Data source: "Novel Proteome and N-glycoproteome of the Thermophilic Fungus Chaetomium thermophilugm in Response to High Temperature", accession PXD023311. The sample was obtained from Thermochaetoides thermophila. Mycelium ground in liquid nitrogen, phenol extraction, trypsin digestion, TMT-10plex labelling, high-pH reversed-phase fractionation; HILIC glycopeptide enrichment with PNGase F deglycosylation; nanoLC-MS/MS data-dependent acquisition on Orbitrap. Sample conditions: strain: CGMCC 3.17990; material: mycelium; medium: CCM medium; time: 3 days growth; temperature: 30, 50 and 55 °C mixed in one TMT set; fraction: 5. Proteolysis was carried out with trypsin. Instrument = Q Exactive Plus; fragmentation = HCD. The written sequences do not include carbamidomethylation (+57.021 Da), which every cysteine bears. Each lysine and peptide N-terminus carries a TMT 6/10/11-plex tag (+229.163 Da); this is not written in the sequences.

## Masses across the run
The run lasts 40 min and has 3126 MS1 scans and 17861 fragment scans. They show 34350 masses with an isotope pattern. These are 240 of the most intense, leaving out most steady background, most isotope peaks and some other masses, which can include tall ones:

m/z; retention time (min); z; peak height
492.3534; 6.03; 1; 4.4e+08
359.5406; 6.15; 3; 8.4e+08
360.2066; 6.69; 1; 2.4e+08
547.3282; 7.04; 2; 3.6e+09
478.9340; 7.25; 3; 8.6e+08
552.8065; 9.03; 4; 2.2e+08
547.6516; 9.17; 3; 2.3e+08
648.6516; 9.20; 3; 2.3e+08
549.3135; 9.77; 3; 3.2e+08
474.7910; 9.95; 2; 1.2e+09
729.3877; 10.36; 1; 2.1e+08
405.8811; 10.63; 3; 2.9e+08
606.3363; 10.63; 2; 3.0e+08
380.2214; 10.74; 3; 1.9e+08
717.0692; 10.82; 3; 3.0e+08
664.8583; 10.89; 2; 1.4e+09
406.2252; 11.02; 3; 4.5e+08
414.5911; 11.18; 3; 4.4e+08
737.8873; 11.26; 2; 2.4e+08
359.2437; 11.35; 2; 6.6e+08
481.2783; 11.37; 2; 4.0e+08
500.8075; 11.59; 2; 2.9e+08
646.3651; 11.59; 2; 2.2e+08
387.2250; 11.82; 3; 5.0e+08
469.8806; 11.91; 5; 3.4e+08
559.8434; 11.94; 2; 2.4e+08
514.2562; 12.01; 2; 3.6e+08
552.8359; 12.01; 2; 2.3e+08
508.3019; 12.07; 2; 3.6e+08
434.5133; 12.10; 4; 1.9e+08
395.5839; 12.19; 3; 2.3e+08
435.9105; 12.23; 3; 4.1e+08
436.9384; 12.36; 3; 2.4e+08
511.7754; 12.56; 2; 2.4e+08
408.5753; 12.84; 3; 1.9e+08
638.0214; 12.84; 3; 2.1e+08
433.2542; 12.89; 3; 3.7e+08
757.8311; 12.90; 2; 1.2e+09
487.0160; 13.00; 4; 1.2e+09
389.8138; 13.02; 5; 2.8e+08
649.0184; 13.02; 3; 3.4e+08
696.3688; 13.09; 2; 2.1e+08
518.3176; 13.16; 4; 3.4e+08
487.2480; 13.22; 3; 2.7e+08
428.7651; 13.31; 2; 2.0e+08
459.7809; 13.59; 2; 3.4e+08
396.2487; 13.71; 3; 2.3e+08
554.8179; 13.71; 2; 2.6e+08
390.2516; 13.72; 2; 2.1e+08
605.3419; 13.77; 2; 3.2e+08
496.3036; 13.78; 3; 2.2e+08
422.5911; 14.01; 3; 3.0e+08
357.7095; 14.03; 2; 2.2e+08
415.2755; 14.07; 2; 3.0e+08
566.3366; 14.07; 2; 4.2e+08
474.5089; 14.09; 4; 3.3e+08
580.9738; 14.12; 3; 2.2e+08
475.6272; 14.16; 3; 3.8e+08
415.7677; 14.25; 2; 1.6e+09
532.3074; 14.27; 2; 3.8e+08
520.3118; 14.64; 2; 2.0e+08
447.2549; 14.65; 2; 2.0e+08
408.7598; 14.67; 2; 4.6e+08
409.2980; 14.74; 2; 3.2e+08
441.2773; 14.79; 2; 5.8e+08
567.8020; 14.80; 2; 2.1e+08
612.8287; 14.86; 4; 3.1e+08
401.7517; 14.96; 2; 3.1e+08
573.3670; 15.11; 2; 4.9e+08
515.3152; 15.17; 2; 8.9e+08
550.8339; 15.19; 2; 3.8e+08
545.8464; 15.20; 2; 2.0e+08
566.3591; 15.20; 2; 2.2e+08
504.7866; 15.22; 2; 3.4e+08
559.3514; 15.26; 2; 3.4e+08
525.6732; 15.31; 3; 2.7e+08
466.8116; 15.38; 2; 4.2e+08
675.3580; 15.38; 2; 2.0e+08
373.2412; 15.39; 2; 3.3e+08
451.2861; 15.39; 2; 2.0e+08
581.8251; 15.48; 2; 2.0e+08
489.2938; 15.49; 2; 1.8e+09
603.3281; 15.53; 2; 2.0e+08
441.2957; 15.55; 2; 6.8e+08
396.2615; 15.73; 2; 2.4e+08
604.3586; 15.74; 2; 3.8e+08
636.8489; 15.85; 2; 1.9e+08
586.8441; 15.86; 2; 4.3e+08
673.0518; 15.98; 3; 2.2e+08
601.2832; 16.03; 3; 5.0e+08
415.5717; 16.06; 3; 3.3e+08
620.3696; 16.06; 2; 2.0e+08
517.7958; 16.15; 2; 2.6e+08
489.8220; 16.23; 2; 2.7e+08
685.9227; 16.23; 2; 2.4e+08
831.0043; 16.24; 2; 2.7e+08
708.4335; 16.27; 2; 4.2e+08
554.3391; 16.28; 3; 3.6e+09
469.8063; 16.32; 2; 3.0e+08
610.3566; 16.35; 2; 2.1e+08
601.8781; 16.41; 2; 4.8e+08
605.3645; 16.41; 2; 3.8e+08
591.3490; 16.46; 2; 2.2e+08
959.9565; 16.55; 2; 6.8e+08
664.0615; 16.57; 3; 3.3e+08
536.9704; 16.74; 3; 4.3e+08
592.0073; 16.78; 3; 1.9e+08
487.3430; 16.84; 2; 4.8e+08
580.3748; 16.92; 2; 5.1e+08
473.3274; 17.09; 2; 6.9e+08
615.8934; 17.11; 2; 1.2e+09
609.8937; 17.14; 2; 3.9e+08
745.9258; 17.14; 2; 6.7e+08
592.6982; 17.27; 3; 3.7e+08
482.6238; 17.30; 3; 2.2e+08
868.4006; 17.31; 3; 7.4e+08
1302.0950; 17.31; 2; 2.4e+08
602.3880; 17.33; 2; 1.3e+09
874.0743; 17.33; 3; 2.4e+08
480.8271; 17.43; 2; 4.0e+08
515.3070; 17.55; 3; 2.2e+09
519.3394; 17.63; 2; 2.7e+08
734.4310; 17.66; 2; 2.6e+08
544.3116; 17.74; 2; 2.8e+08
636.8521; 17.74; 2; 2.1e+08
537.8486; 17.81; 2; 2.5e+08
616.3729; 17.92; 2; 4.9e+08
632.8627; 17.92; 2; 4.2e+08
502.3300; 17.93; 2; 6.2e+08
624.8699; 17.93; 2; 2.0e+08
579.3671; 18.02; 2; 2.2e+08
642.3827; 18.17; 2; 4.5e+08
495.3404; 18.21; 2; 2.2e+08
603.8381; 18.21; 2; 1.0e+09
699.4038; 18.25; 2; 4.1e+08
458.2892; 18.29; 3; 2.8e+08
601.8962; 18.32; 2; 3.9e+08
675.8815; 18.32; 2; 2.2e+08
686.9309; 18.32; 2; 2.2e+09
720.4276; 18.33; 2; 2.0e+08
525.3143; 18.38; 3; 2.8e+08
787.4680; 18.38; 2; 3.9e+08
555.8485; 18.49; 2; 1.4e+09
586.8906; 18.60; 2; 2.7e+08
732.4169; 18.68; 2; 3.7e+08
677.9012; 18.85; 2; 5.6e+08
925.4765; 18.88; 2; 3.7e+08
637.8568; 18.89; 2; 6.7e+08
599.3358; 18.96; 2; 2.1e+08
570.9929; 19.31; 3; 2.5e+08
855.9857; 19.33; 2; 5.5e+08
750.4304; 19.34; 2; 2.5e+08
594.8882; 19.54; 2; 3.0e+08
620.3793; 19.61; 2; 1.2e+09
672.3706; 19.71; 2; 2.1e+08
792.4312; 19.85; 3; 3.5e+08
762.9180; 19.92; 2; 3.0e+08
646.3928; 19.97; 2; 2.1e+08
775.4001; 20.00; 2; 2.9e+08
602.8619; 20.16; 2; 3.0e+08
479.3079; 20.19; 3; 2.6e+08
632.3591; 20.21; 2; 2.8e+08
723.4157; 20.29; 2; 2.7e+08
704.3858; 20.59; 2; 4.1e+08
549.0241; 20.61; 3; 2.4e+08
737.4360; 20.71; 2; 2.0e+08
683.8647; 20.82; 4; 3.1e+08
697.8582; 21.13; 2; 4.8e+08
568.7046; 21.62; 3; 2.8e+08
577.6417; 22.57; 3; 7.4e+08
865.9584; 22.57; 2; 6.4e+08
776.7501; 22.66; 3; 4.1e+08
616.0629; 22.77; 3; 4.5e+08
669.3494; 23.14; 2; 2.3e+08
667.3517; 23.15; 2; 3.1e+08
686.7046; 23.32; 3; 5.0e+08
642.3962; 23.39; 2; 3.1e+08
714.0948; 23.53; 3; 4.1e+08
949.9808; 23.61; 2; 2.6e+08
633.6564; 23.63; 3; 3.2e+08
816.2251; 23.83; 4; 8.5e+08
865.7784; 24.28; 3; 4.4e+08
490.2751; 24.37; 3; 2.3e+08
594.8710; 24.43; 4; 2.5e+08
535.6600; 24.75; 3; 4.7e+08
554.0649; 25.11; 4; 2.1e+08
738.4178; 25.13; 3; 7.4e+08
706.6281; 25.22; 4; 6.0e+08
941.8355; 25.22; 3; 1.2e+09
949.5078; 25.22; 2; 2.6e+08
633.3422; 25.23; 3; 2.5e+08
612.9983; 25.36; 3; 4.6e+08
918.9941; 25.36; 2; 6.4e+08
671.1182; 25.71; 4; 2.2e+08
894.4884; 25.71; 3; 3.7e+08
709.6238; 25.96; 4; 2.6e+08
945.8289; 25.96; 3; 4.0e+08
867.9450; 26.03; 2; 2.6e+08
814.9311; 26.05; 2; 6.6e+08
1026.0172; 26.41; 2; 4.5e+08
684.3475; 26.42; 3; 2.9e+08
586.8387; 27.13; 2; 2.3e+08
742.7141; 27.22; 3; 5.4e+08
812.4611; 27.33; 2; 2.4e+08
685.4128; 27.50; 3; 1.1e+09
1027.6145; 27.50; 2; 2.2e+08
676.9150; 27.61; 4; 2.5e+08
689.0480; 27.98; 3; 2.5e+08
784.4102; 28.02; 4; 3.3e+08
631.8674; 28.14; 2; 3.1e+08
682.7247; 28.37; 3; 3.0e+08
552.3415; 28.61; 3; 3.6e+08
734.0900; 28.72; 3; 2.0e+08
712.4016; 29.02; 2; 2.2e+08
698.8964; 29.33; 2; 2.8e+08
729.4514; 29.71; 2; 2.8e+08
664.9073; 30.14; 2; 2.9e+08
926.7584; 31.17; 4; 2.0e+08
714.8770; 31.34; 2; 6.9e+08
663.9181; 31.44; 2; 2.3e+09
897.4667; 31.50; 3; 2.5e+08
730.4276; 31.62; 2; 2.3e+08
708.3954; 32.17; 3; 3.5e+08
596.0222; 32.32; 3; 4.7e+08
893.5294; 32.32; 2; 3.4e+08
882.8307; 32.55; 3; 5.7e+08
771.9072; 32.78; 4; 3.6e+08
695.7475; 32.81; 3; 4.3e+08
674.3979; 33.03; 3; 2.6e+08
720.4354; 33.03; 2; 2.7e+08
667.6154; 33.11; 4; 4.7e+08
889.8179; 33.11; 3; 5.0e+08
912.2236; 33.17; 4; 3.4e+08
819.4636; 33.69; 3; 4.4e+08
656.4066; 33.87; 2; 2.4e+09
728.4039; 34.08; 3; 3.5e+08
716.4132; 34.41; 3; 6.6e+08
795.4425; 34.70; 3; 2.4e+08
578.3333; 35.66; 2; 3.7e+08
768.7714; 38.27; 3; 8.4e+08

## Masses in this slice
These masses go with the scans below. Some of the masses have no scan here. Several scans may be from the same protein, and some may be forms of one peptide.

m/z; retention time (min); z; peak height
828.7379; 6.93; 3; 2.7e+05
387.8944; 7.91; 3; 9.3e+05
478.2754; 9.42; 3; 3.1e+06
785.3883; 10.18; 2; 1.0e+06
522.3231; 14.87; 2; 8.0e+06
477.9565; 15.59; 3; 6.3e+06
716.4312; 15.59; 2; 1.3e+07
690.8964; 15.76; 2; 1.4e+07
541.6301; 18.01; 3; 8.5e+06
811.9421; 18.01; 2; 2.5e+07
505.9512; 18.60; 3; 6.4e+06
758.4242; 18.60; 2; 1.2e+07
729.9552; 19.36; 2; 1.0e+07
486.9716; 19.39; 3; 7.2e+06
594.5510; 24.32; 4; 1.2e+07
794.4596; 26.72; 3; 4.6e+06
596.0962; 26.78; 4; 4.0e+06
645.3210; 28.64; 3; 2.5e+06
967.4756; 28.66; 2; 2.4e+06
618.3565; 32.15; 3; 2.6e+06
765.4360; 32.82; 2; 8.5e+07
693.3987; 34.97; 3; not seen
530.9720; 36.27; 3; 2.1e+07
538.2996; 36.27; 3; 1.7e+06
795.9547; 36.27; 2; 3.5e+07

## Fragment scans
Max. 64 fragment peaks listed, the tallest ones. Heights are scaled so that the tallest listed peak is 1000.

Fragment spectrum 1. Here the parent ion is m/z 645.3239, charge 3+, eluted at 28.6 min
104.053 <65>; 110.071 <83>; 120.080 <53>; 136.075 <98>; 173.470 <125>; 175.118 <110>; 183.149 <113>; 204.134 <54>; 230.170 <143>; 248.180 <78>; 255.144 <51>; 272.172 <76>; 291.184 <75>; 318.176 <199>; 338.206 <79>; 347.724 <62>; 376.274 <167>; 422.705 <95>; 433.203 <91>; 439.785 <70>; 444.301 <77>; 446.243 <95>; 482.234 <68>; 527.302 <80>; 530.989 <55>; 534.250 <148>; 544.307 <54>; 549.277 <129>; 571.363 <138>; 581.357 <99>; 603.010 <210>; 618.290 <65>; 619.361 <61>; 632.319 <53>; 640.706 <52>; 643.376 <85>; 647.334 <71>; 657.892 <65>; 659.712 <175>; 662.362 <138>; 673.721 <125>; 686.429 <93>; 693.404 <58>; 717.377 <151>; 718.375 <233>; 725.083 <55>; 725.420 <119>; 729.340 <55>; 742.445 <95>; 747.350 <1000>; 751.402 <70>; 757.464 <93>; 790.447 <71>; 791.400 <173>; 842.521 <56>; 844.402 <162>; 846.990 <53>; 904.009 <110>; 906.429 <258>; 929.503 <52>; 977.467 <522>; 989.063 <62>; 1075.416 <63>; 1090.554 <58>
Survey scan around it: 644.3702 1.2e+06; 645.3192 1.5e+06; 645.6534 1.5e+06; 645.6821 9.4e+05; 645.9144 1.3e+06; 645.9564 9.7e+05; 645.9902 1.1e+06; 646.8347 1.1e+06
Explained peaks: 175.118 -> y1, 272.172 -> y2, 549.277 -> y4, 662.362 -> y5, 791.400 -> y6, 906.429 -> y7, 977.467 -> y8, 1090.554 -> y9, 446.243 -> b2, 632.319 -> b3, 747.350 -> b4, 844.402 -> b5, 255.144 -> y2-17, 729.340 -> b4-18, 136.075 -> immonium Y, 230.170 -> tag ion
Top hit: SEWDPIADEINYPR (fairly high)

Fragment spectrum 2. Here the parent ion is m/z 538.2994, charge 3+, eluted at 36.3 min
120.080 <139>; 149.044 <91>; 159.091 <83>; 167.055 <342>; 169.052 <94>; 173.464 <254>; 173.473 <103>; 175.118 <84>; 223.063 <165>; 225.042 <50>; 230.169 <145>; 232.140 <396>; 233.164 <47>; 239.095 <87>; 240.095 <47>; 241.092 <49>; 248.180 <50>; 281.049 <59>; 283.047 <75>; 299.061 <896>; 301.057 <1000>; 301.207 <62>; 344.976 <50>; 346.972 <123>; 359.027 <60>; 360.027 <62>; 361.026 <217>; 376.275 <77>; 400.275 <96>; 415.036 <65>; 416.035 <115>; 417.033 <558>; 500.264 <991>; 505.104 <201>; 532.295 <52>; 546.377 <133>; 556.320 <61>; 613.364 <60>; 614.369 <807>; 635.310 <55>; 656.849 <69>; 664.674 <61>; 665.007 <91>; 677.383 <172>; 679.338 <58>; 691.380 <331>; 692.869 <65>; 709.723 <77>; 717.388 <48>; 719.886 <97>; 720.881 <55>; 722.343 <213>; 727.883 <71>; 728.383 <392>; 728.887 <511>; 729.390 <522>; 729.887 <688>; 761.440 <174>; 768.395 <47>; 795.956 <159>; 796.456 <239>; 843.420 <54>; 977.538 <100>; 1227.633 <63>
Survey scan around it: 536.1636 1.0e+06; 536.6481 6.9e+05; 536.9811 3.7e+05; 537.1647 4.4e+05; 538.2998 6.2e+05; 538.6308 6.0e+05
Explained peaks: 175.118 -> y1, 232.140 -> y2, 500.264 -> y9^2+, 656.849 -> y12^2+, 301.207 -> b1, 400.275 -> b2, 614.369 -> b4, 761.440 -> b5, 635.310 -> y6-17, 722.343 -> y7-17, 532.295 -> parent-18^3+, 120.080 -> immonium F, 230.169 -> tag ion
Top hit: AVVDFISGVIEGR and a sodium ion in place of a proton (+21.982 Da), position not fixed by the fragments (fairly high)

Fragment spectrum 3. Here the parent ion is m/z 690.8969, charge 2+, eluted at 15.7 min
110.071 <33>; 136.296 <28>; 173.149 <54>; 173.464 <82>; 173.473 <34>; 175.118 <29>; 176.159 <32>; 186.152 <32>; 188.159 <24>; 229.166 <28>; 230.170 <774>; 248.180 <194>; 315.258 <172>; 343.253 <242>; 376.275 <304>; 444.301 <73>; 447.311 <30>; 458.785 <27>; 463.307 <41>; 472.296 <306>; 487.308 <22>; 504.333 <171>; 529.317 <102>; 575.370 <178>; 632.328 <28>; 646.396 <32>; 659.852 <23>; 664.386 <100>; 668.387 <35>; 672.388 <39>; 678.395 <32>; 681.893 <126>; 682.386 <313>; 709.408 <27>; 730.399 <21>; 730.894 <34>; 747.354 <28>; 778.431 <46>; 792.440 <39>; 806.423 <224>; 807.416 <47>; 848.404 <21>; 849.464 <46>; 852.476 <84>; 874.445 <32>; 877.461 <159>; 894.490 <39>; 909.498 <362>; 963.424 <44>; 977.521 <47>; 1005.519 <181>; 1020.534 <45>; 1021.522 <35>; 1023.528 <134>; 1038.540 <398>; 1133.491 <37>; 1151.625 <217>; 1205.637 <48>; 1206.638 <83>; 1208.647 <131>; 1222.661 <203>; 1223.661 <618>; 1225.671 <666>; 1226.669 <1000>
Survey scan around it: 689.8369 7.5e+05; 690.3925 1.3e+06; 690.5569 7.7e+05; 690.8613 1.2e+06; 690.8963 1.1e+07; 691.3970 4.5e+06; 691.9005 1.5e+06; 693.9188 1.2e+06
Explained peaks: 376.275 -> y1, 504.333 -> y2, 575.370 -> y3, 852.476 -> y5, 909.498 -> y6, 1038.540 -> y7, 343.253 -> b1, 472.296 -> b2, 529.317 -> b3, 806.423 -> b5, 877.461 -> b6, 1005.519 -> b7, 487.308 -> y2-17, 672.388 -> y4-17, 1020.534 -> y7-18, 1021.522 -> y7-17, 315.258 -> a1, 444.301 -> a2, 778.431 -> a5, 849.464 -> a6, 977.521 -> a7, 681.893 -> parent-18^2+, 682.386 -> parent-17^2+, 230.170 -> tag ion
Top hit: LEGYNAQK (high)

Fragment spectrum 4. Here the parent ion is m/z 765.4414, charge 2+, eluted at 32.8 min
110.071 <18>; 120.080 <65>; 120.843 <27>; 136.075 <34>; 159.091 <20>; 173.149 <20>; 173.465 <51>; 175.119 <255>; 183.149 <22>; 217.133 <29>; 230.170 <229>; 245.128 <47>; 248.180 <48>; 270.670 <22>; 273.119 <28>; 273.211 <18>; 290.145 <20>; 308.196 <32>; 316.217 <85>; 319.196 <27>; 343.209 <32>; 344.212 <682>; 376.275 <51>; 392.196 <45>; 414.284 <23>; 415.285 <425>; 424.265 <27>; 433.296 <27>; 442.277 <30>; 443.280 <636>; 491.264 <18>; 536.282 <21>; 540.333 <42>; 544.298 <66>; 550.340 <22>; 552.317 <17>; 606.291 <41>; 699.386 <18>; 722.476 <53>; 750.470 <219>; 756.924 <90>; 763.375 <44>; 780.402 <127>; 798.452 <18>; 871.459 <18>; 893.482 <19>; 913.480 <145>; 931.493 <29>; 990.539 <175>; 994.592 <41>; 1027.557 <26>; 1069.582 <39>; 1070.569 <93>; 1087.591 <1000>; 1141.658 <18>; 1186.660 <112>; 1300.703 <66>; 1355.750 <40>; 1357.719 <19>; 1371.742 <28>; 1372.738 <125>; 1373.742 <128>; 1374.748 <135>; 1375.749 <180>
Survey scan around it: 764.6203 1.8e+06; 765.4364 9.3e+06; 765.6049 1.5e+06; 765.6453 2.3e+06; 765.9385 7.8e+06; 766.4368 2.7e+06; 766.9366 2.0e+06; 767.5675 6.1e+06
Explained peaks: 175.119 -> y1, 290.145 -> y2, 536.282 -> y4, 780.402 -> y6, 893.482 -> y7, 990.539 -> y8, 1087.591 -> y9, 544.298 -> y9^2+, 1186.660 -> y10, 344.212 -> b1, 443.280 -> b2, 540.333 -> b3, 750.470 -> b5, 994.592 -> b7, 1141.658 -> b8, 1355.750 -> b10, 273.119 -> y2-17, 763.375 -> y6-17, 1069.582 -> y9-18, 1070.569 -> y9-17, 316.217 -> a1, 415.285 -> a2, 722.476 -> a5, 756.924 -> parent-17^2+, 217.133 -> PF-28 internal, 245.128 -> PF internal, 308.196 -> PPL internal, 392.196 -> PFF internal, 491.264 -> PFFV internal, 552.317 -> PPLPF internal, 606.291 -> PFFVD internal, 699.386 -> PPLPFF internal, 120.080 -> immonium F, 230.170 -> tag ion
Top hit: NVPPLPFFVDR (fairly high)

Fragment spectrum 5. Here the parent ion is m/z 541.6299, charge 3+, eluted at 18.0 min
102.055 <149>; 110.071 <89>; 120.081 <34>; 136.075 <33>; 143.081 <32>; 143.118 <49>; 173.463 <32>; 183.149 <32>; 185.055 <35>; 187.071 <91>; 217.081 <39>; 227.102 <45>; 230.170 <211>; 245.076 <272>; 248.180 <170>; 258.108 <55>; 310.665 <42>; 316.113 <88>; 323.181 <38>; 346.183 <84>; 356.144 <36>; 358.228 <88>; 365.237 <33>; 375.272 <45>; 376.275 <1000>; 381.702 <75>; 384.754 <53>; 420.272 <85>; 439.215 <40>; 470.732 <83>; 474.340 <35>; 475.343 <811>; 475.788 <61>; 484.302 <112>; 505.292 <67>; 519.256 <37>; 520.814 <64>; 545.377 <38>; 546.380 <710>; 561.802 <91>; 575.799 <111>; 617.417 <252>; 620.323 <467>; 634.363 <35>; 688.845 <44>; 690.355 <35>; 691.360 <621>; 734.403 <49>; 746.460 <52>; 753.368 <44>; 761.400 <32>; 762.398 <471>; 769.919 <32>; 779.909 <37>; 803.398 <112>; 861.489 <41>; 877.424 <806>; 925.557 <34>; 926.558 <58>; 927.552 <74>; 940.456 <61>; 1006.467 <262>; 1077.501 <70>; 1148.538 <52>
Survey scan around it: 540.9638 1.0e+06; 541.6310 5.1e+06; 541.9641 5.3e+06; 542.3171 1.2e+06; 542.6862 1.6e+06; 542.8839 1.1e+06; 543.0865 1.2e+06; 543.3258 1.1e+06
Explained peaks: 376.275 -> y1, 475.343 -> y2, 546.380 -> y3, 617.417 -> y4, 746.460 -> y5, 861.489 -> y6, 358.228 -> b1, 505.292 -> b2, 620.323 -> b3, 691.360 -> b4, 762.398 -> b5, 877.424 -> b6, 1006.467 -> b7, 1077.501 -> b8, 1148.538 -> b9, 734.403 -> a5, 143.081 -> AA internal, 187.071 -> DA internal, 217.081 -> DE-28 internal, 245.076 -> DE internal, 258.108 -> DAA internal, 316.113 -> ADE internal, 102.055 -> immonium E, 120.081 -> immonium F, 230.170 -> tag ion
Top hit: QFDAADEAAVK (high)

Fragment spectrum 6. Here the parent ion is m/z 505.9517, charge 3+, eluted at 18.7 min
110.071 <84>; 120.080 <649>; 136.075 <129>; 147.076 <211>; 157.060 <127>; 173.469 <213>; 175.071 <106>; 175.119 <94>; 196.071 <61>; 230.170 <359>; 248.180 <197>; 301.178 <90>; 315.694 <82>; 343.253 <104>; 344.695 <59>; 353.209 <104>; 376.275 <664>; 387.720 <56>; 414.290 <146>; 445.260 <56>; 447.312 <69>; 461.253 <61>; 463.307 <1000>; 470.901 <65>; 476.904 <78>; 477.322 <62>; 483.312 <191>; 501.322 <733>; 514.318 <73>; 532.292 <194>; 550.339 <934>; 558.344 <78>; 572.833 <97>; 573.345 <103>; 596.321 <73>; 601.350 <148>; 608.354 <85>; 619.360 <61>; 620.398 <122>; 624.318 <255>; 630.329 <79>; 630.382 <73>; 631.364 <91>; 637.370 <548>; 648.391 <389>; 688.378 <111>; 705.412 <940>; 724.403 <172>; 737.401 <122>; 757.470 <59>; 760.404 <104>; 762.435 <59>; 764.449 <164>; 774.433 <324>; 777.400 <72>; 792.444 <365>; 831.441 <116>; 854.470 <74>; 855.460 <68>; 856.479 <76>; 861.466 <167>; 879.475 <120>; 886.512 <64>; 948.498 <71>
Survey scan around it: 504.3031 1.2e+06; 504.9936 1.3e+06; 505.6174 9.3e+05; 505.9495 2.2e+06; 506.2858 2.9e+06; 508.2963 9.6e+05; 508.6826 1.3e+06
Explained peaks: 376.275 -> y1, 463.307 -> y2, 550.339 -> y3, 637.370 -> y4, 724.403 -> y5, 343.253 -> b1, 414.290 -> b2, 501.322 -> b3, 648.391 -> b4, 705.412 -> b5, 792.444 -> b6, 879.475 -> b7, 619.360 -> y4-18, 483.312 -> b3-18, 630.382 -> b4-18, 774.433 -> b6-18, 861.466 -> b7-18, 948.498 -> b8-18, 620.398 -> a4, 764.449 -> a6, 147.076 -> SS-28 internal, 157.060 -> SS-18 internal, 175.071 -> SS internal, 120.080 -> immonium F, 230.170 -> tag ion
Top hit: LASFGSSSSSK (high)

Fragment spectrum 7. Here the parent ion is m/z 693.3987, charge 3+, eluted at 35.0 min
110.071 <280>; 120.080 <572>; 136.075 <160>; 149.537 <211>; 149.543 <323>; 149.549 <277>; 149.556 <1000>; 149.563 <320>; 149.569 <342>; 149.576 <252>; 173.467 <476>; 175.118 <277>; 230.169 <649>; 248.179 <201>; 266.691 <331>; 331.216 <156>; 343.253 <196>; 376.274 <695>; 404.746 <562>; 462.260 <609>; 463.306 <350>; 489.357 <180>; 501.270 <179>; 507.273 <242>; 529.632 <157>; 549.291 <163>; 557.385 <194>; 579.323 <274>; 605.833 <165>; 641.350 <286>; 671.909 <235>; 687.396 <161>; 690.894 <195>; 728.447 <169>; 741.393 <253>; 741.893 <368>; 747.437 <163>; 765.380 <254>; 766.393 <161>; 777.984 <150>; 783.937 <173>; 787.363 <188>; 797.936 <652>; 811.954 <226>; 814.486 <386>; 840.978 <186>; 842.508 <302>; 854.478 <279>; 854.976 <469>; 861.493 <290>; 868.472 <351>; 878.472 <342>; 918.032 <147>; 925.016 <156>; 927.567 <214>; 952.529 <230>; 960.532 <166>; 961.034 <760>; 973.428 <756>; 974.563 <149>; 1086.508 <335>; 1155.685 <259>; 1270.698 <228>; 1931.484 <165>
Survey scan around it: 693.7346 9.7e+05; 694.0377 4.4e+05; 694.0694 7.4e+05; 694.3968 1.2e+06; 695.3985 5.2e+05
Explained peaks: 175.118 -> y1, 266.691 -> y2^2+, 331.216 -> y3^2+, 404.746 -> y4^2+, 462.260 -> y5^2+, 868.472 -> y12^2+, 343.253 -> b1, 557.385 -> b3, 814.486 -> b5, 927.567 -> b6, 1155.685 -> b8, 1270.698 -> b9, 687.396 -> parent-18^3+, 120.080 -> immonium F, 230.169 -> tag ion
Top hit: ITLQELLDDFEKR (high)

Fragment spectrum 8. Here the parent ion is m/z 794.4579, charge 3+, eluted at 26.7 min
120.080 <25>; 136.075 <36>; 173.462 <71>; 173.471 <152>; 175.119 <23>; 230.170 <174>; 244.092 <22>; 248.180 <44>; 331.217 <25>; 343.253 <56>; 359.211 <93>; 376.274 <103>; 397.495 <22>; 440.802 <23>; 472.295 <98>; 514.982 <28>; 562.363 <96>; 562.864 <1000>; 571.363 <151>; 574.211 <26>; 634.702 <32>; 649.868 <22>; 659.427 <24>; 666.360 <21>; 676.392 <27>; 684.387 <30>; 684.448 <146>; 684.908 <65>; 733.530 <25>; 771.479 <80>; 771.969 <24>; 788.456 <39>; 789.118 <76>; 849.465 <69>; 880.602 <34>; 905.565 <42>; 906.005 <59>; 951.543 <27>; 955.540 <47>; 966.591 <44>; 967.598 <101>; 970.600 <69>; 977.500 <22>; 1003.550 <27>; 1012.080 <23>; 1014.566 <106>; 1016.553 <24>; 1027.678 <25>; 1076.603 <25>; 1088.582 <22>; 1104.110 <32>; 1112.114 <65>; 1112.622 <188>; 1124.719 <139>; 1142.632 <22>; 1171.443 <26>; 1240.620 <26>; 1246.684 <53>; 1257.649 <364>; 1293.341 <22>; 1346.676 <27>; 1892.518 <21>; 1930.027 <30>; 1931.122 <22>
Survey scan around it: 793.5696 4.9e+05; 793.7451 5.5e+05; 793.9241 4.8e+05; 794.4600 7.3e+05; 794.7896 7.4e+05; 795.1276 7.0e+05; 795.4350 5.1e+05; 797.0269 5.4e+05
Explained peaks: 376.274 -> y1, 733.530 -> y2, 880.602 -> y3, 440.802 -> y3^2+, 1124.719 -> y5, 562.864 -> y5^2+, 849.465 -> y10^2+, 906.005 -> y11^2+, 955.540 -> y12^2+, 1012.080 -> y13^2+, 359.211 -> b1, 472.295 -> b2, 571.363 -> b3, 684.448 -> b4, 771.479 -> b5, 1014.566 -> b7, 1142.632 -> b8, 1257.649 -> b9, 1003.550 -> b13^2+, 1240.620 -> b9-17, 331.217 -> a1, 788.456 -> parent-18^3+, 244.092 -> QD internal, 120.080 -> immonium F, 230.170 -> tag ion
Top hit: EIVLSQDQDPFFKK (high)

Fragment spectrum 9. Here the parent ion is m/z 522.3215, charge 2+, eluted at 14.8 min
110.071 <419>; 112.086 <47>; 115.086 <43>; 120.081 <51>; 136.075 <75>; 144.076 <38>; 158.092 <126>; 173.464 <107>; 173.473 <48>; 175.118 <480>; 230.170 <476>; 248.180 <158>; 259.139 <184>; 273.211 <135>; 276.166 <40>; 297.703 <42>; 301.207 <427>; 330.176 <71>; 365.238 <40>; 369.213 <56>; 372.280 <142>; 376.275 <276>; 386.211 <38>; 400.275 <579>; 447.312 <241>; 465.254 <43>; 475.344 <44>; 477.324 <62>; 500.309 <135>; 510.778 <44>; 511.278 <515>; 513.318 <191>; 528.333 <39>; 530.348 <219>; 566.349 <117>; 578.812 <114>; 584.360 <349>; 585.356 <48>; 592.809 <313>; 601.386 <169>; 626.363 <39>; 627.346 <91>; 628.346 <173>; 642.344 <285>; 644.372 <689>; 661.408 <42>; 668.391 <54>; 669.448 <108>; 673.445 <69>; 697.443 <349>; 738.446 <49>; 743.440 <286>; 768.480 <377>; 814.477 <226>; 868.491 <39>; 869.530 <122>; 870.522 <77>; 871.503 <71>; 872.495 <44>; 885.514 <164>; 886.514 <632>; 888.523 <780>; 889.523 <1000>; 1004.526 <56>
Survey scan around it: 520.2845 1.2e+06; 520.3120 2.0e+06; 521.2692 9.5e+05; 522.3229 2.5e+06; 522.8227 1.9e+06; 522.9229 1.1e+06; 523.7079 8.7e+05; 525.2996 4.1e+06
Explained peaks: 175.118 -> y1, 276.166 -> y2, 644.372 -> y6, 743.440 -> y7, 301.207 -> b1, 400.275 -> b2, 584.360 -> b4, 697.443 -> b5, 768.480 -> b6, 869.530 -> b7, 158.092 -> y1-17, 259.139 -> y2-17, 330.176 -> y3-17, 626.363 -> y6-18, 627.346 -> y6-17, 566.349 -> b4-18, 273.211 -> a1, 372.280 -> a2, 669.448 -> a5, 513.318 -> parent-18^2+, 369.213 -> PSLA internal, 112.086 -> immonium R-17, 230.170 -> tag ion
Top hit: AVPSLATR (high)

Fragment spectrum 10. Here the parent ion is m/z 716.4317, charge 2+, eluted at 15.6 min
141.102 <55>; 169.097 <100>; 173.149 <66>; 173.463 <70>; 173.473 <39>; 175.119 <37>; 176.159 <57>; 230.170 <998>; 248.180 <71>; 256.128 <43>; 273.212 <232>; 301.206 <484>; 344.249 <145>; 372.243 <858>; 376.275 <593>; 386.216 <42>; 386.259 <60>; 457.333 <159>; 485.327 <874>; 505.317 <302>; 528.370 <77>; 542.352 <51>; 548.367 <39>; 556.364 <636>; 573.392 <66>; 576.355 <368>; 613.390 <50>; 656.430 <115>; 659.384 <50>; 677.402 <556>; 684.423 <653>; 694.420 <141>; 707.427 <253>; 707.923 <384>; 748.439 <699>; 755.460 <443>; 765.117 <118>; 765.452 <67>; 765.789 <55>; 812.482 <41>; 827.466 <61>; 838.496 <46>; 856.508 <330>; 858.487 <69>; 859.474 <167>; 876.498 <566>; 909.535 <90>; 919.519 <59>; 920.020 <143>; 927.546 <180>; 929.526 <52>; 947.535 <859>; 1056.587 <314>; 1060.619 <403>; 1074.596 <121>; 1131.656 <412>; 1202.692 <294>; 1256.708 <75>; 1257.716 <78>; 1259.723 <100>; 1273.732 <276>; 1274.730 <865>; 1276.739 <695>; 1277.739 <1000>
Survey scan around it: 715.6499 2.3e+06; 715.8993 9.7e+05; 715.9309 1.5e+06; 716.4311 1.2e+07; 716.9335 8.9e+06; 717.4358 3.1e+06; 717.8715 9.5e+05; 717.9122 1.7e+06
Explained peaks: 376.275 -> y1, 505.317 -> y2, 576.355 -> y3, 677.402 -> y4, 748.439 -> y5, 876.498 -> y6, 947.535 -> y7, 1060.619 -> y8, 1131.656 -> y9, 301.206 -> b1, 372.243 -> b2, 485.327 -> b3, 556.364 -> b4, 684.423 -> b5, 755.460 -> b6, 856.508 -> b7, 927.546 -> b8, 1056.587 -> b9, 858.487 -> y6-18, 859.474 -> y6-17, 929.526 -> y7-18, 838.496 -> b7-18, 909.535 -> b8-18, 273.212 -> a1, 344.249 -> a2, 457.333 -> a3, 528.370 -> a4, 656.430 -> a5, 707.427 -> parent-18^2+, 707.923 -> parent-17^2+, 230.170 -> tag ion
Top hit: AALAQATAEK (high)

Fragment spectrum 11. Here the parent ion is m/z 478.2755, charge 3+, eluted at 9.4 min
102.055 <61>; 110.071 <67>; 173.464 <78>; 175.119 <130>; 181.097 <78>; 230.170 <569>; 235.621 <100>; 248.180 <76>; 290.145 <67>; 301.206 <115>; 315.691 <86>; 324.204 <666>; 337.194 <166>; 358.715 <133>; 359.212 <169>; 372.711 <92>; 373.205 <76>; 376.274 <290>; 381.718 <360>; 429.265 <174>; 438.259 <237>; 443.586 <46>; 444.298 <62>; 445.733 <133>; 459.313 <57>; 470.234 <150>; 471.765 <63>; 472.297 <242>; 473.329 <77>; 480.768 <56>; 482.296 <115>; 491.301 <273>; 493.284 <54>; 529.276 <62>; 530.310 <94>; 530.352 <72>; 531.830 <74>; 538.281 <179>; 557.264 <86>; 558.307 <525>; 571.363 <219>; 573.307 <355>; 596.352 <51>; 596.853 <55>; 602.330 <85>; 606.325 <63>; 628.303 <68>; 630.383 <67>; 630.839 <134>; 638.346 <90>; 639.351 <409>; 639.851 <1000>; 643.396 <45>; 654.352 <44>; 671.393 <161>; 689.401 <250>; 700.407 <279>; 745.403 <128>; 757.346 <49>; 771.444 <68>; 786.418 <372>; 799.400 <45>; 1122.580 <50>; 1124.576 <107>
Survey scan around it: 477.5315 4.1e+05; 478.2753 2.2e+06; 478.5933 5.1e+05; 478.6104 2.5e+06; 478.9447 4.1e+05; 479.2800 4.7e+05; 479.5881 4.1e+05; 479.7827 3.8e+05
Explained peaks: 376.274 -> y1, 491.301 -> y2, 324.204 -> y3^2+, 381.718 -> y4^2+, 438.259 -> y5^2+, 301.206 -> b1, 429.265 -> b2, 558.307 -> b3, 671.393 -> b4, 786.418 -> b5, 471.765 -> b6^2+, 529.276 -> b7^2+, 315.691 -> y3-17^2+, 745.403 -> y4-17, 372.711 -> y4-18^2+, 373.205 -> y4-17^2+, 530.310 -> a3, 643.396 -> a4, 102.055 -> immonium E, 230.170 -> tag ion
Top hit: AQELN(+0.98)RDK (high)

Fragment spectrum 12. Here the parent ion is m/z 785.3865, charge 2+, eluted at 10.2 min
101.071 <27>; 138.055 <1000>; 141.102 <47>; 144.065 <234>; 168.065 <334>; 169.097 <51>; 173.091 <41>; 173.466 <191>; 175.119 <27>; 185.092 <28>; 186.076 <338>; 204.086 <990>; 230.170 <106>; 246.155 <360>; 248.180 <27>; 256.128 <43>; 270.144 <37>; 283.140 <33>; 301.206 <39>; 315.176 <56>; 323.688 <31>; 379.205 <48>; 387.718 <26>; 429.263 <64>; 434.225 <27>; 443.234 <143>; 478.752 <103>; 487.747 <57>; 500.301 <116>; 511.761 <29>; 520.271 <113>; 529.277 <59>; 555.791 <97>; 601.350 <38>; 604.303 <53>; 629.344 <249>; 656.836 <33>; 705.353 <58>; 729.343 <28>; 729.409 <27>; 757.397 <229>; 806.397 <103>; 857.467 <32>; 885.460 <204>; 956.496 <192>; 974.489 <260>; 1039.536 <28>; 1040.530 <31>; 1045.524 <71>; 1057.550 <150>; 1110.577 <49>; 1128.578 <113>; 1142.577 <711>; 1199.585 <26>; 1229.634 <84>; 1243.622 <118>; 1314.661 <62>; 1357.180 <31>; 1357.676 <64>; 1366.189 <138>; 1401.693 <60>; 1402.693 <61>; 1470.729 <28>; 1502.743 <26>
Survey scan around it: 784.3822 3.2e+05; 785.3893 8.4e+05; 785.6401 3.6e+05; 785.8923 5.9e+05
Explained peaks: no ion series assigned
Top hit: not identified

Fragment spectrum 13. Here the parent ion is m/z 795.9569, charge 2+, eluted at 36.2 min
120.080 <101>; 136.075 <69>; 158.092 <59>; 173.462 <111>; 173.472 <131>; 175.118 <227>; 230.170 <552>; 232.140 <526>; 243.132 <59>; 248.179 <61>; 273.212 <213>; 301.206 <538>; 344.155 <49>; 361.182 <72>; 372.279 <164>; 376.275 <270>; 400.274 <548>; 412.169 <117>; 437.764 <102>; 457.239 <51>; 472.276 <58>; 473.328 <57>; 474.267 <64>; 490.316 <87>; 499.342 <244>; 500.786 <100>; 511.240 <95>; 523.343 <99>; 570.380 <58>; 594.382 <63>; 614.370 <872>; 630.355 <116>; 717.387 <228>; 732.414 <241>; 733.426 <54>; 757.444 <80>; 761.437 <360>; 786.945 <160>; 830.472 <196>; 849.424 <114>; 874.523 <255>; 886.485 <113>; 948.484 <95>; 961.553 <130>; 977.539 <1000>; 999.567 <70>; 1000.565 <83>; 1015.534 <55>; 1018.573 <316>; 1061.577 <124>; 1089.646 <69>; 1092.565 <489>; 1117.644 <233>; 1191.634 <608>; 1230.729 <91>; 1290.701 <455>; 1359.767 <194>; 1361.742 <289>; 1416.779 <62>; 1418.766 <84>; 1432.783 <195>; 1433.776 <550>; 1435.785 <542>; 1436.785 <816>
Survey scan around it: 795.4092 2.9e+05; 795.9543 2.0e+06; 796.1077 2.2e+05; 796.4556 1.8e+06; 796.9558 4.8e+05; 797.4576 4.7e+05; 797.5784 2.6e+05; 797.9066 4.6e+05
Against scan 2, the neutral mass is about 21.98 Da lighter. Shared peaks include that scan's b1, b2, b4, b5, y1 and y2.
Explained peaks: 175.118 -> y1, 232.140 -> y2, 361.182 -> y3, 474.267 -> y4, 630.355 -> y6, 717.387 -> y7, 830.472 -> y8, 977.539 -> y9, 1092.565 -> y10, 1191.634 -> y11, 1290.701 -> y12, 301.206 -> b1, 400.274 -> b2, 499.342 -> b3, 614.370 -> b4, 761.437 -> b5, 874.523 -> b6, 961.553 -> b7, 1018.573 -> b8, 1117.644 -> b9, 1230.729 -> b10, 1359.767 -> b11, 1416.779 -> b12, 158.092 -> y1-17, 344.155 -> y3-17, 457.239 -> y4-17, 1000.565 -> b8-18, 273.212 -> a1, 372.279 -> a2, 1089.646 -> a9, 786.945 -> parent-18^2+, 243.132 -> IE internal, 120.080 -> immonium F, 230.170 -> tag ion
Top hit: AVVDFISGVIEGR (high)

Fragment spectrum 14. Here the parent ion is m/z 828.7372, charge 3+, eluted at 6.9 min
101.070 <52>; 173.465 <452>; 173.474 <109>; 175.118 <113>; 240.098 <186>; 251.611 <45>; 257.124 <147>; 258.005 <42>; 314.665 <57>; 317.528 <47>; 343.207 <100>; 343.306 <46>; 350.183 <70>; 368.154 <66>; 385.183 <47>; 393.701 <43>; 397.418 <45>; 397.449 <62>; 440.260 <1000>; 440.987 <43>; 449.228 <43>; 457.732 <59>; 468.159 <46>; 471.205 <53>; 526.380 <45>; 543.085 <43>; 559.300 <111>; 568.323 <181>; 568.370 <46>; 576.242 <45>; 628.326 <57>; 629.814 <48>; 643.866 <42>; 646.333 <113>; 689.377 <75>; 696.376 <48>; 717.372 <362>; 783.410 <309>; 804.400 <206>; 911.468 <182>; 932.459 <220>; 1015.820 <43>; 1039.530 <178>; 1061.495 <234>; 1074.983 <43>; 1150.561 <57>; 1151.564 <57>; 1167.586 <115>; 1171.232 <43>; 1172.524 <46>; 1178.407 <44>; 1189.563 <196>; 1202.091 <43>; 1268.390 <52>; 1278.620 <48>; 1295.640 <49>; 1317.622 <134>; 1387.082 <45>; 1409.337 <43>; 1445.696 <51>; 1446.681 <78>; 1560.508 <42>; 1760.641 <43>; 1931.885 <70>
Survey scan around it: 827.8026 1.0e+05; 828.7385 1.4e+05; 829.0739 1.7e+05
Explained peaks: 175.118 -> y1, 343.207 -> y3, 440.260 -> y4, 568.323 -> y5, 696.376 -> y6, 783.410 -> y7, 911.468 -> y8, 1039.530 -> y9, 1167.586 -> y10, 1295.640 -> y11, 559.300 -> b4, 646.333 -> b5, 717.372 -> b6, 804.400 -> b7, 932.459 -> b8, 1061.495 -> b9, 1189.563 -> b10, 1317.622 -> b11, 1150.561 -> y10-17, 1278.620 -> y11-17, 628.326 -> b5-18, 1172.524 -> b10-17, 689.377 -> a6, 257.124 -> QQ internal, 385.183 -> QQQ internal, 101.070 -> immonium Q, 1151.564 -> y10-17 isotope
Top hit: AGSNSASQEQQQQQSQQPPAR (high)

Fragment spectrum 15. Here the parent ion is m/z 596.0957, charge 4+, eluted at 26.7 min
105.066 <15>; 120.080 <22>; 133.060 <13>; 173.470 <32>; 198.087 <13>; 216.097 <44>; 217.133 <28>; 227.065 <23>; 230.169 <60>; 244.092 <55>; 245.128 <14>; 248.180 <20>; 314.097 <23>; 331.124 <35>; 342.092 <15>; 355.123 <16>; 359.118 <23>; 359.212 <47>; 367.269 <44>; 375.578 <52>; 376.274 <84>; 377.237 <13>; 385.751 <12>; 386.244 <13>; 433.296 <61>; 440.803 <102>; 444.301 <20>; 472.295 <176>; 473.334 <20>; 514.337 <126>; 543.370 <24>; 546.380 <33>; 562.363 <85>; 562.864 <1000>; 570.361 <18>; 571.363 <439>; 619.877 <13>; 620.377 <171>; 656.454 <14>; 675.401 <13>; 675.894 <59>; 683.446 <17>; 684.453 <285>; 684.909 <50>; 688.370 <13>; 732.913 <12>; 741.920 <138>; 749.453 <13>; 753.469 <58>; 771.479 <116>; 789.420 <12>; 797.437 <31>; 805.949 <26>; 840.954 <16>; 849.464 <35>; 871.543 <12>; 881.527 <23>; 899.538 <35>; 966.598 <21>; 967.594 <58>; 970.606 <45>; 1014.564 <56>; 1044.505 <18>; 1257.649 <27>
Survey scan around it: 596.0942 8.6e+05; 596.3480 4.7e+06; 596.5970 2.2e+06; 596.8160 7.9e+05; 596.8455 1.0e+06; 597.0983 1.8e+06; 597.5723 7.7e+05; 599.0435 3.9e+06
Same neutral mass as scan 8, at another charge and at about the same time. Recurring here: scan 8's b4, b5, b7, b9, y1, y3^2+, y5^2+ and y10^2+.
Explained peaks: 376.274 -> y1, 367.269 -> y2^2+, 440.803 -> y3^2+, 514.337 -> y4^2+, 562.864 -> y5^2+, 375.578 -> y5^3+, 620.377 -> y6^2+, 741.920 -> y8^2+, 805.949 -> y9^2+, 849.464 -> y10^2+, 359.212 -> b1, 472.295 -> b2, 571.363 -> b3, 684.453 -> b4, 771.479 -> b5, 899.538 -> b6, 1014.564 -> b7, 1257.649 -> b9, 675.401 -> y7-18^2+, 675.894 -> y7-17^2+, 732.913 -> y8-18^2+, 797.437 -> y9-17^2+, 840.954 -> y10-17^2+, 753.469 -> b5-18, 881.527 -> b6-18, 444.301 -> a2, 543.370 -> a3, 656.454 -> a4, 871.543 -> a6, 198.087 -> SQ-18 internal, 216.097 -> SQ internal, 217.133 -> PF-28 internal, 244.092 -> QD internal, 245.128 -> PF internal, 331.124 -> SQD internal, 359.118 -> DQD internal, 749.453 -> PFFK internal, 120.080 -> immonium F, 230.169 -> tag ion
Top hit: EIVLSQDQDPFFKK (high)

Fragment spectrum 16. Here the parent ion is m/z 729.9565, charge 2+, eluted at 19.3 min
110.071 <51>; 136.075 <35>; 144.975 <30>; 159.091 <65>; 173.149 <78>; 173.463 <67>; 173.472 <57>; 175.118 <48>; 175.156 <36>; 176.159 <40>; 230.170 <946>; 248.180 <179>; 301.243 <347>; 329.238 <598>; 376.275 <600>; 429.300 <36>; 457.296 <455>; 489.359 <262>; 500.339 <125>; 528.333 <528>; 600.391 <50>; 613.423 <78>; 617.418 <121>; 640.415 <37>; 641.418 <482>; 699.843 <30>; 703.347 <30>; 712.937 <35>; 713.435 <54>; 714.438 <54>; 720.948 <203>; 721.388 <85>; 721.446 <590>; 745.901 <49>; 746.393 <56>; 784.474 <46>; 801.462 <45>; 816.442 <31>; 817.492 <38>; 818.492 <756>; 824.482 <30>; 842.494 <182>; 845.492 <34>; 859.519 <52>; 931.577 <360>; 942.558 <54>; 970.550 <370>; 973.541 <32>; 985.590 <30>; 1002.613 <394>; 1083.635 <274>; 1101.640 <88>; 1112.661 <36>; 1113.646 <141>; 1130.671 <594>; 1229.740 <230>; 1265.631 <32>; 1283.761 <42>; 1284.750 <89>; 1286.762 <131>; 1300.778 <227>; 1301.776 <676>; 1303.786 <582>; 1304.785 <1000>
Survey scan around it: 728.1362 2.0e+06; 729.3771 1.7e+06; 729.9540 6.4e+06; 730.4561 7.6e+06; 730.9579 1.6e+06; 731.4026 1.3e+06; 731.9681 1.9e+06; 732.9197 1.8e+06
Explained peaks: 376.275 -> y1, 489.359 -> y2, 617.418 -> y3, 818.492 -> y5, 931.577 -> y6, 1002.613 -> y7, 1130.671 -> y8, 329.238 -> b1, 457.296 -> b2, 528.333 -> b3, 641.418 -> b4, 842.494 -> b6, 970.550 -> b7, 1083.635 -> b8, 600.391 -> y3-17, 714.438 -> y4-17, 801.462 -> y5-17, 985.590 -> y7-17, 1112.661 -> y8-18, 1113.646 -> y8-17, 824.482 -> b6-18, 301.243 -> a1, 429.300 -> a2, 500.339 -> a3, 613.423 -> a4, 942.558 -> a7, 720.948 -> parent-18^2+, 721.446 -> parent-17^2+, 230.170 -> tag ion
Top hit: VQAISNQLK (high)

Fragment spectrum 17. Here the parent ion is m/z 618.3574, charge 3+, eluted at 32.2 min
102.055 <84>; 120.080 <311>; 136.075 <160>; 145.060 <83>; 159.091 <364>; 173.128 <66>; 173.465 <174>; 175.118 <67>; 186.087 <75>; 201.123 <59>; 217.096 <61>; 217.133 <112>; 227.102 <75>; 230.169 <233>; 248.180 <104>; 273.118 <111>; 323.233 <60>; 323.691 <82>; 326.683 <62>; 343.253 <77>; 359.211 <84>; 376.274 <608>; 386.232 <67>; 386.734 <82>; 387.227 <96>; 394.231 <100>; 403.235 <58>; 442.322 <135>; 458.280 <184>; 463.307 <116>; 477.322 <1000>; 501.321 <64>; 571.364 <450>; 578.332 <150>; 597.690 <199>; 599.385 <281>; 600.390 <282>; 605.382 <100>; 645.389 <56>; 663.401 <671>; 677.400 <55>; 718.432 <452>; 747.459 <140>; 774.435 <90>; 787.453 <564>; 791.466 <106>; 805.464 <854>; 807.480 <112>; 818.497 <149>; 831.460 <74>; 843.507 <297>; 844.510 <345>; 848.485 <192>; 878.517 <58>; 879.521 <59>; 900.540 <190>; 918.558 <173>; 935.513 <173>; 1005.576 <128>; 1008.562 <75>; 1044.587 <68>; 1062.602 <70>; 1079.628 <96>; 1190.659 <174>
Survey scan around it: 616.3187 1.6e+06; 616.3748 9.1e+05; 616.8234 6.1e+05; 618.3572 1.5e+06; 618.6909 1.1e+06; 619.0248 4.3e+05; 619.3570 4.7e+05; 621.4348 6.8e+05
Explained peaks: 376.274 -> y1, 477.322 -> y2, 663.401 -> y3, 791.466 -> y4, 848.485 -> y5, 935.513 -> y6, 359.211 -> b1, 458.280 -> b2, 571.364 -> b3, 718.432 -> b4, 805.464 -> b5, 1005.576 -> b7, 1062.602 -> b8, 1190.659 -> b9, 645.389 -> y3-18, 323.691 -> y3-17^2+, 774.435 -> y4-17, 387.227 -> y4-18^2+, 831.460 -> y5-17, 787.453 -> b5-18, 900.540 -> b6-18, 1044.587 -> b8-18, 145.060 -> SG internal, 173.128 -> SI-28 internal, 186.087 -> GQ internal, 201.123 -> SI internal, 273.118 -> SGQ internal, 102.055 -> immonium E, 120.080 -> immonium F, 159.091 -> immonium W, 230.169 -> tag ion
Top hit: EVLFSISGQWTK (high)

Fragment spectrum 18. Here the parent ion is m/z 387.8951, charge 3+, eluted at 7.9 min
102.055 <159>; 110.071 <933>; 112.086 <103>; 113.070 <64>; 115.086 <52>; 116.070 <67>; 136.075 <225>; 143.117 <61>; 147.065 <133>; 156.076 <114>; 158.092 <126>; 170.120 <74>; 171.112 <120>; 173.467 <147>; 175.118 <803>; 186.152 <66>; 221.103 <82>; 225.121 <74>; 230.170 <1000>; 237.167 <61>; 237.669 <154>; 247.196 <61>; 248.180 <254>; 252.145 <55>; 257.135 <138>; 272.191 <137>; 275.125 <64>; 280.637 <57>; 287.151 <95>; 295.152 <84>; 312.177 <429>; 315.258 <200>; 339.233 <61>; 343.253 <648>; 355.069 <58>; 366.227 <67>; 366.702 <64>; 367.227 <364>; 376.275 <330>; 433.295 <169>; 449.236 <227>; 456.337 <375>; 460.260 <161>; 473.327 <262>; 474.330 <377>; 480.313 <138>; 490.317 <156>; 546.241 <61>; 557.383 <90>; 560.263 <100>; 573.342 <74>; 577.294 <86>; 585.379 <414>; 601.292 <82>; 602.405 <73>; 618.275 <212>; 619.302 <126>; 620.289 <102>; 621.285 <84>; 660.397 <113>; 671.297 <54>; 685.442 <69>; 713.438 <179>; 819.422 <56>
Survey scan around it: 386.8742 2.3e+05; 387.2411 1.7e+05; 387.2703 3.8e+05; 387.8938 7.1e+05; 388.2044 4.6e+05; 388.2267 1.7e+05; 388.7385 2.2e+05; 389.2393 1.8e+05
Explained peaks: 175.118 -> y1, 312.177 -> y2, 449.236 -> y3, 225.121 -> y3^2+, 577.294 -> y4, 819.422 -> y6, 343.253 -> b1, 456.337 -> b2, 585.379 -> b3, 713.438 -> b4, 158.092 -> y1-17, 295.152 -> y2-17, 560.263 -> y4-17, 280.637 -> y4-17^2+, 315.258 -> a1, 557.383 -> a3, 685.442 -> a4, 275.125 -> HH internal, 102.055 -> immonium E, 110.071 -> immonium H, 112.086 -> immonium R-17, 230.170 -> tag ion
Top hit: LLEQHHR (high)

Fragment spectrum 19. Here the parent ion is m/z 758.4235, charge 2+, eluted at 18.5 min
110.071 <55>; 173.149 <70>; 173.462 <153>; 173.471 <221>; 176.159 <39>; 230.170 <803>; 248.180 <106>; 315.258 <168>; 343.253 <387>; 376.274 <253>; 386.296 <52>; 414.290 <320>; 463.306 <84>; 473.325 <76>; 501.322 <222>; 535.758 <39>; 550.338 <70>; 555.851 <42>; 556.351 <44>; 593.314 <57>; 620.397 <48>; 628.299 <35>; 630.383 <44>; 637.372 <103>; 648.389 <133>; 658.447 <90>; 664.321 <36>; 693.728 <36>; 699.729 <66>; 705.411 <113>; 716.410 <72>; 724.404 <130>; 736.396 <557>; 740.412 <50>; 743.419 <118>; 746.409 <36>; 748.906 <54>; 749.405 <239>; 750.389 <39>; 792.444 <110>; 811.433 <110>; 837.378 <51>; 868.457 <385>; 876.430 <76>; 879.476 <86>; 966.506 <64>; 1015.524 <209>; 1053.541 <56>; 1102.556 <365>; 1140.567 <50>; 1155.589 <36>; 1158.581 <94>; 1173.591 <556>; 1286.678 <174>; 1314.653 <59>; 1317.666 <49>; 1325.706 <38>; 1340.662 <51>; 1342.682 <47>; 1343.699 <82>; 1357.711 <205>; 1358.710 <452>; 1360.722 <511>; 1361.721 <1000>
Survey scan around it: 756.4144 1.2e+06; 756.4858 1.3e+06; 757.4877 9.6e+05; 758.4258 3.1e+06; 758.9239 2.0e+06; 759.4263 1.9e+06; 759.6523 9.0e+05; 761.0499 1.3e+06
Same neutral mass as scan 6, in a different charge state and at about the same time. The peaks in common include that scan's b5, b6, b7, y1, y2, y3, y4 and y5.
Explained peaks: 376.274 -> y1, 463.306 -> y2, 550.338 -> y3, 637.372 -> y4, 724.404 -> y5, 811.433 -> y6, 868.457 -> y7, 1015.524 -> y8, 1102.556 -> y9, 1173.591 -> y10, 343.253 -> b1, 414.290 -> b2, 501.322 -> b3, 648.389 -> b4, 705.411 -> b5, 792.444 -> b6, 879.476 -> b7, 966.506 -> b8, 1053.541 -> b9, 1140.567 -> b10, 1155.589 -> y10-18, 630.383 -> b4-18, 315.258 -> a1, 386.296 -> a2, 473.325 -> a3, 620.397 -> a4, 230.170 -> tag ion
Top hit: LASFGSSSSSK (high)

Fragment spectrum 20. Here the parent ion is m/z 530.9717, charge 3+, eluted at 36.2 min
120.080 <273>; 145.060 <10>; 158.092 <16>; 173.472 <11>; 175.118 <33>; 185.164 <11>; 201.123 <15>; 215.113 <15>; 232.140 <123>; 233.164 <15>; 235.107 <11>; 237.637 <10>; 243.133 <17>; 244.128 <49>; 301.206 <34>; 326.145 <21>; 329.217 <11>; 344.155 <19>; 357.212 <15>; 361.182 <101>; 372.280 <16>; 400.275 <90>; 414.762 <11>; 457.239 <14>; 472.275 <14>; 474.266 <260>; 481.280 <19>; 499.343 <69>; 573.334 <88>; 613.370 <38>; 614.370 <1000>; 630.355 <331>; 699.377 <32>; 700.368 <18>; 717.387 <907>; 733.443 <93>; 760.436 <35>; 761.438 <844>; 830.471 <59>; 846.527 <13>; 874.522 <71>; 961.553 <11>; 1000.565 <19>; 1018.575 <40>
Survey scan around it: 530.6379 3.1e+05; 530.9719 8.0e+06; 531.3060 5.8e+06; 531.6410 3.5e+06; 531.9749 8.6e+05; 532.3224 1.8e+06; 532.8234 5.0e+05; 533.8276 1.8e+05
Same neutral mass as scan 13, in a different charge state and at about the same time. Shared peaks include scan 13's b8, y1, y2, y3, y4, y6, y7 and y8.
Explained peaks: 175.118 -> y1, 232.140 -> y2, 361.182 -> y3, 474.266 -> y4, 237.637 -> y4^2+, 573.334 -> y5, 630.355 -> y6, 717.387 -> y7, 830.471 -> y8, 301.206 -> b1, 400.275 -> b2, 499.343 -> b3, 614.370 -> b4, 761.438 -> b5, 874.522 -> b6, 961.553 -> b7, 1018.575 -> b8, 158.092 -> y1-17, 215.113 -> y2-17, 344.155 -> y3-17, 457.239 -> y4-17, 699.377 -> y7-18, 1000.565 -> b8-18, 372.280 -> a2, 733.443 -> a5, 846.527 -> a6, 145.060 -> SG internal, 201.123 -> IS internal, 243.133 -> IE internal, 244.128 -> SGV internal, 357.212 -> ISGV internal, 120.080 -> immonium F
Top hit: AVVDFISGVIEGR (high)

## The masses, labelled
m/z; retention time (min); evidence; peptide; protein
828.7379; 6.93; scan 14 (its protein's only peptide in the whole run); AGSNSASQEQQQQQSQQPPAR; Putative GTP binding protein (G0S788) (rests on one peptide)
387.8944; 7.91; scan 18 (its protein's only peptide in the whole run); LLEQHHR; Uncharacterized protein (G0S8J9) (rests on one peptide)
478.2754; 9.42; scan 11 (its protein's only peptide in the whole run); AQELN(+0.98)RDK; Uncharacterized protein (G0S172) (rests on one peptide)
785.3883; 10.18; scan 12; unlabelled; -
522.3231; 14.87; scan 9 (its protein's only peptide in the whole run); AVPSLATR; Putative cleavage and polyadenylation protein (G0SHT0) (rests on one peptide)
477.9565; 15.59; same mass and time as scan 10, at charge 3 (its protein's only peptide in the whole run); AALAQATAEK; t-SNARE coiled-coil homology domain-containing protein (G0SF67) (rests on one peptide)
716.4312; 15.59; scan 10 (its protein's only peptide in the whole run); AALAQATAEK; t-SNARE coiled-coil homology domain-containing protein (G0SF67) (rests on one peptide)
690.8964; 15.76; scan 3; LEGYNAQK; Putative oxysterol binding protein (G0S0K4)
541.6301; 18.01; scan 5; QFDAADEAAVK; Uncharacterized protein (G0RZ45)
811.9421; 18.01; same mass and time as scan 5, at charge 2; QFDAADEAAVK; Uncharacterized protein (G0RZ45)
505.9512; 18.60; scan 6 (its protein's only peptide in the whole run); LASFGSSSSSK; Zinc finger domain-containing protein (G0S7M0) (rests on one peptide)
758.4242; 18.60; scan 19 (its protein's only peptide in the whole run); LASFGSSSSSK; Zinc finger domain-containing protein (G0S7M0) (rests on one peptide)
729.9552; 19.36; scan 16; VQAISNQLK; Uncharacterized protein (G0RZ45)
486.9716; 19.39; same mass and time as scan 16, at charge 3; VQAISNQLK; Uncharacterized protein (G0RZ45)
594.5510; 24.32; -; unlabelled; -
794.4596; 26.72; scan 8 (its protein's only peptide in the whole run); EIVLSQDQDPFFKK; Vacuolar protein sorting-associated protein 45 (G0S539) (rests on one peptide)
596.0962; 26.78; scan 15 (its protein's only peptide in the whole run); EIVLSQDQDPFFKK; Vacuolar protein sorting-associated protein 45 (G0S539) (rests on one peptide)
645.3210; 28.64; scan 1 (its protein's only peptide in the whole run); SEWDPIADEINYPR; Pseudouridylate synthase-like protein (G0RXY9) (rests on one peptide)
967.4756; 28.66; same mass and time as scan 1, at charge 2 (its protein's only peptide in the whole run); SEWDPIADEINYPR; Pseudouridylate synthase-like protein (G0RXY9) (rests on one peptide)
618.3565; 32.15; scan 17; EVLFSISGQWTK; Putative oxysterol binding protein (G0S0K4)
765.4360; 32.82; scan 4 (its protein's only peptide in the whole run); NVPPLPFFVDR; Large ribosomal subunit protein mL49 (G0S384) (rests on one peptide)
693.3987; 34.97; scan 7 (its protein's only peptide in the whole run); ITLQELLDDFEKR; peptidylprolyl isomerase (G0S447) (rests on one peptide)
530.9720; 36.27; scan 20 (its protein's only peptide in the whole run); AVVDFISGVIEGR; Uncharacterized protein (G0S2U7) (rests on one peptide)
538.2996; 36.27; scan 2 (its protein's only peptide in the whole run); AVVDFISGVIEGR with a sodium ion in place of a proton (+21.982 Da) (unlocalised); Uncharacterized protein (G0S2U7) (rests on one peptide)
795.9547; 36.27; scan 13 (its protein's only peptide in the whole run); AVVDFISGVIEGR; Uncharacterized protein (G0S2U7) (rests on one peptide)

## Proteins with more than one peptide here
- Scans 3 and 17: 2 peptides of Putative oxysterol binding protein (CTHT_0010330, G0S0K4, Chaetomium thermophilum). These scans cover residues 154-161 and 255-266 of its 423 residues.
- Scans 5 and 16: 2 peptides of Uncharacterized protein (CTHT_0001660, G0RZ45, Chaetomium thermophilum). These scans cover residues 9-17 and 96-106 of its 304 residues.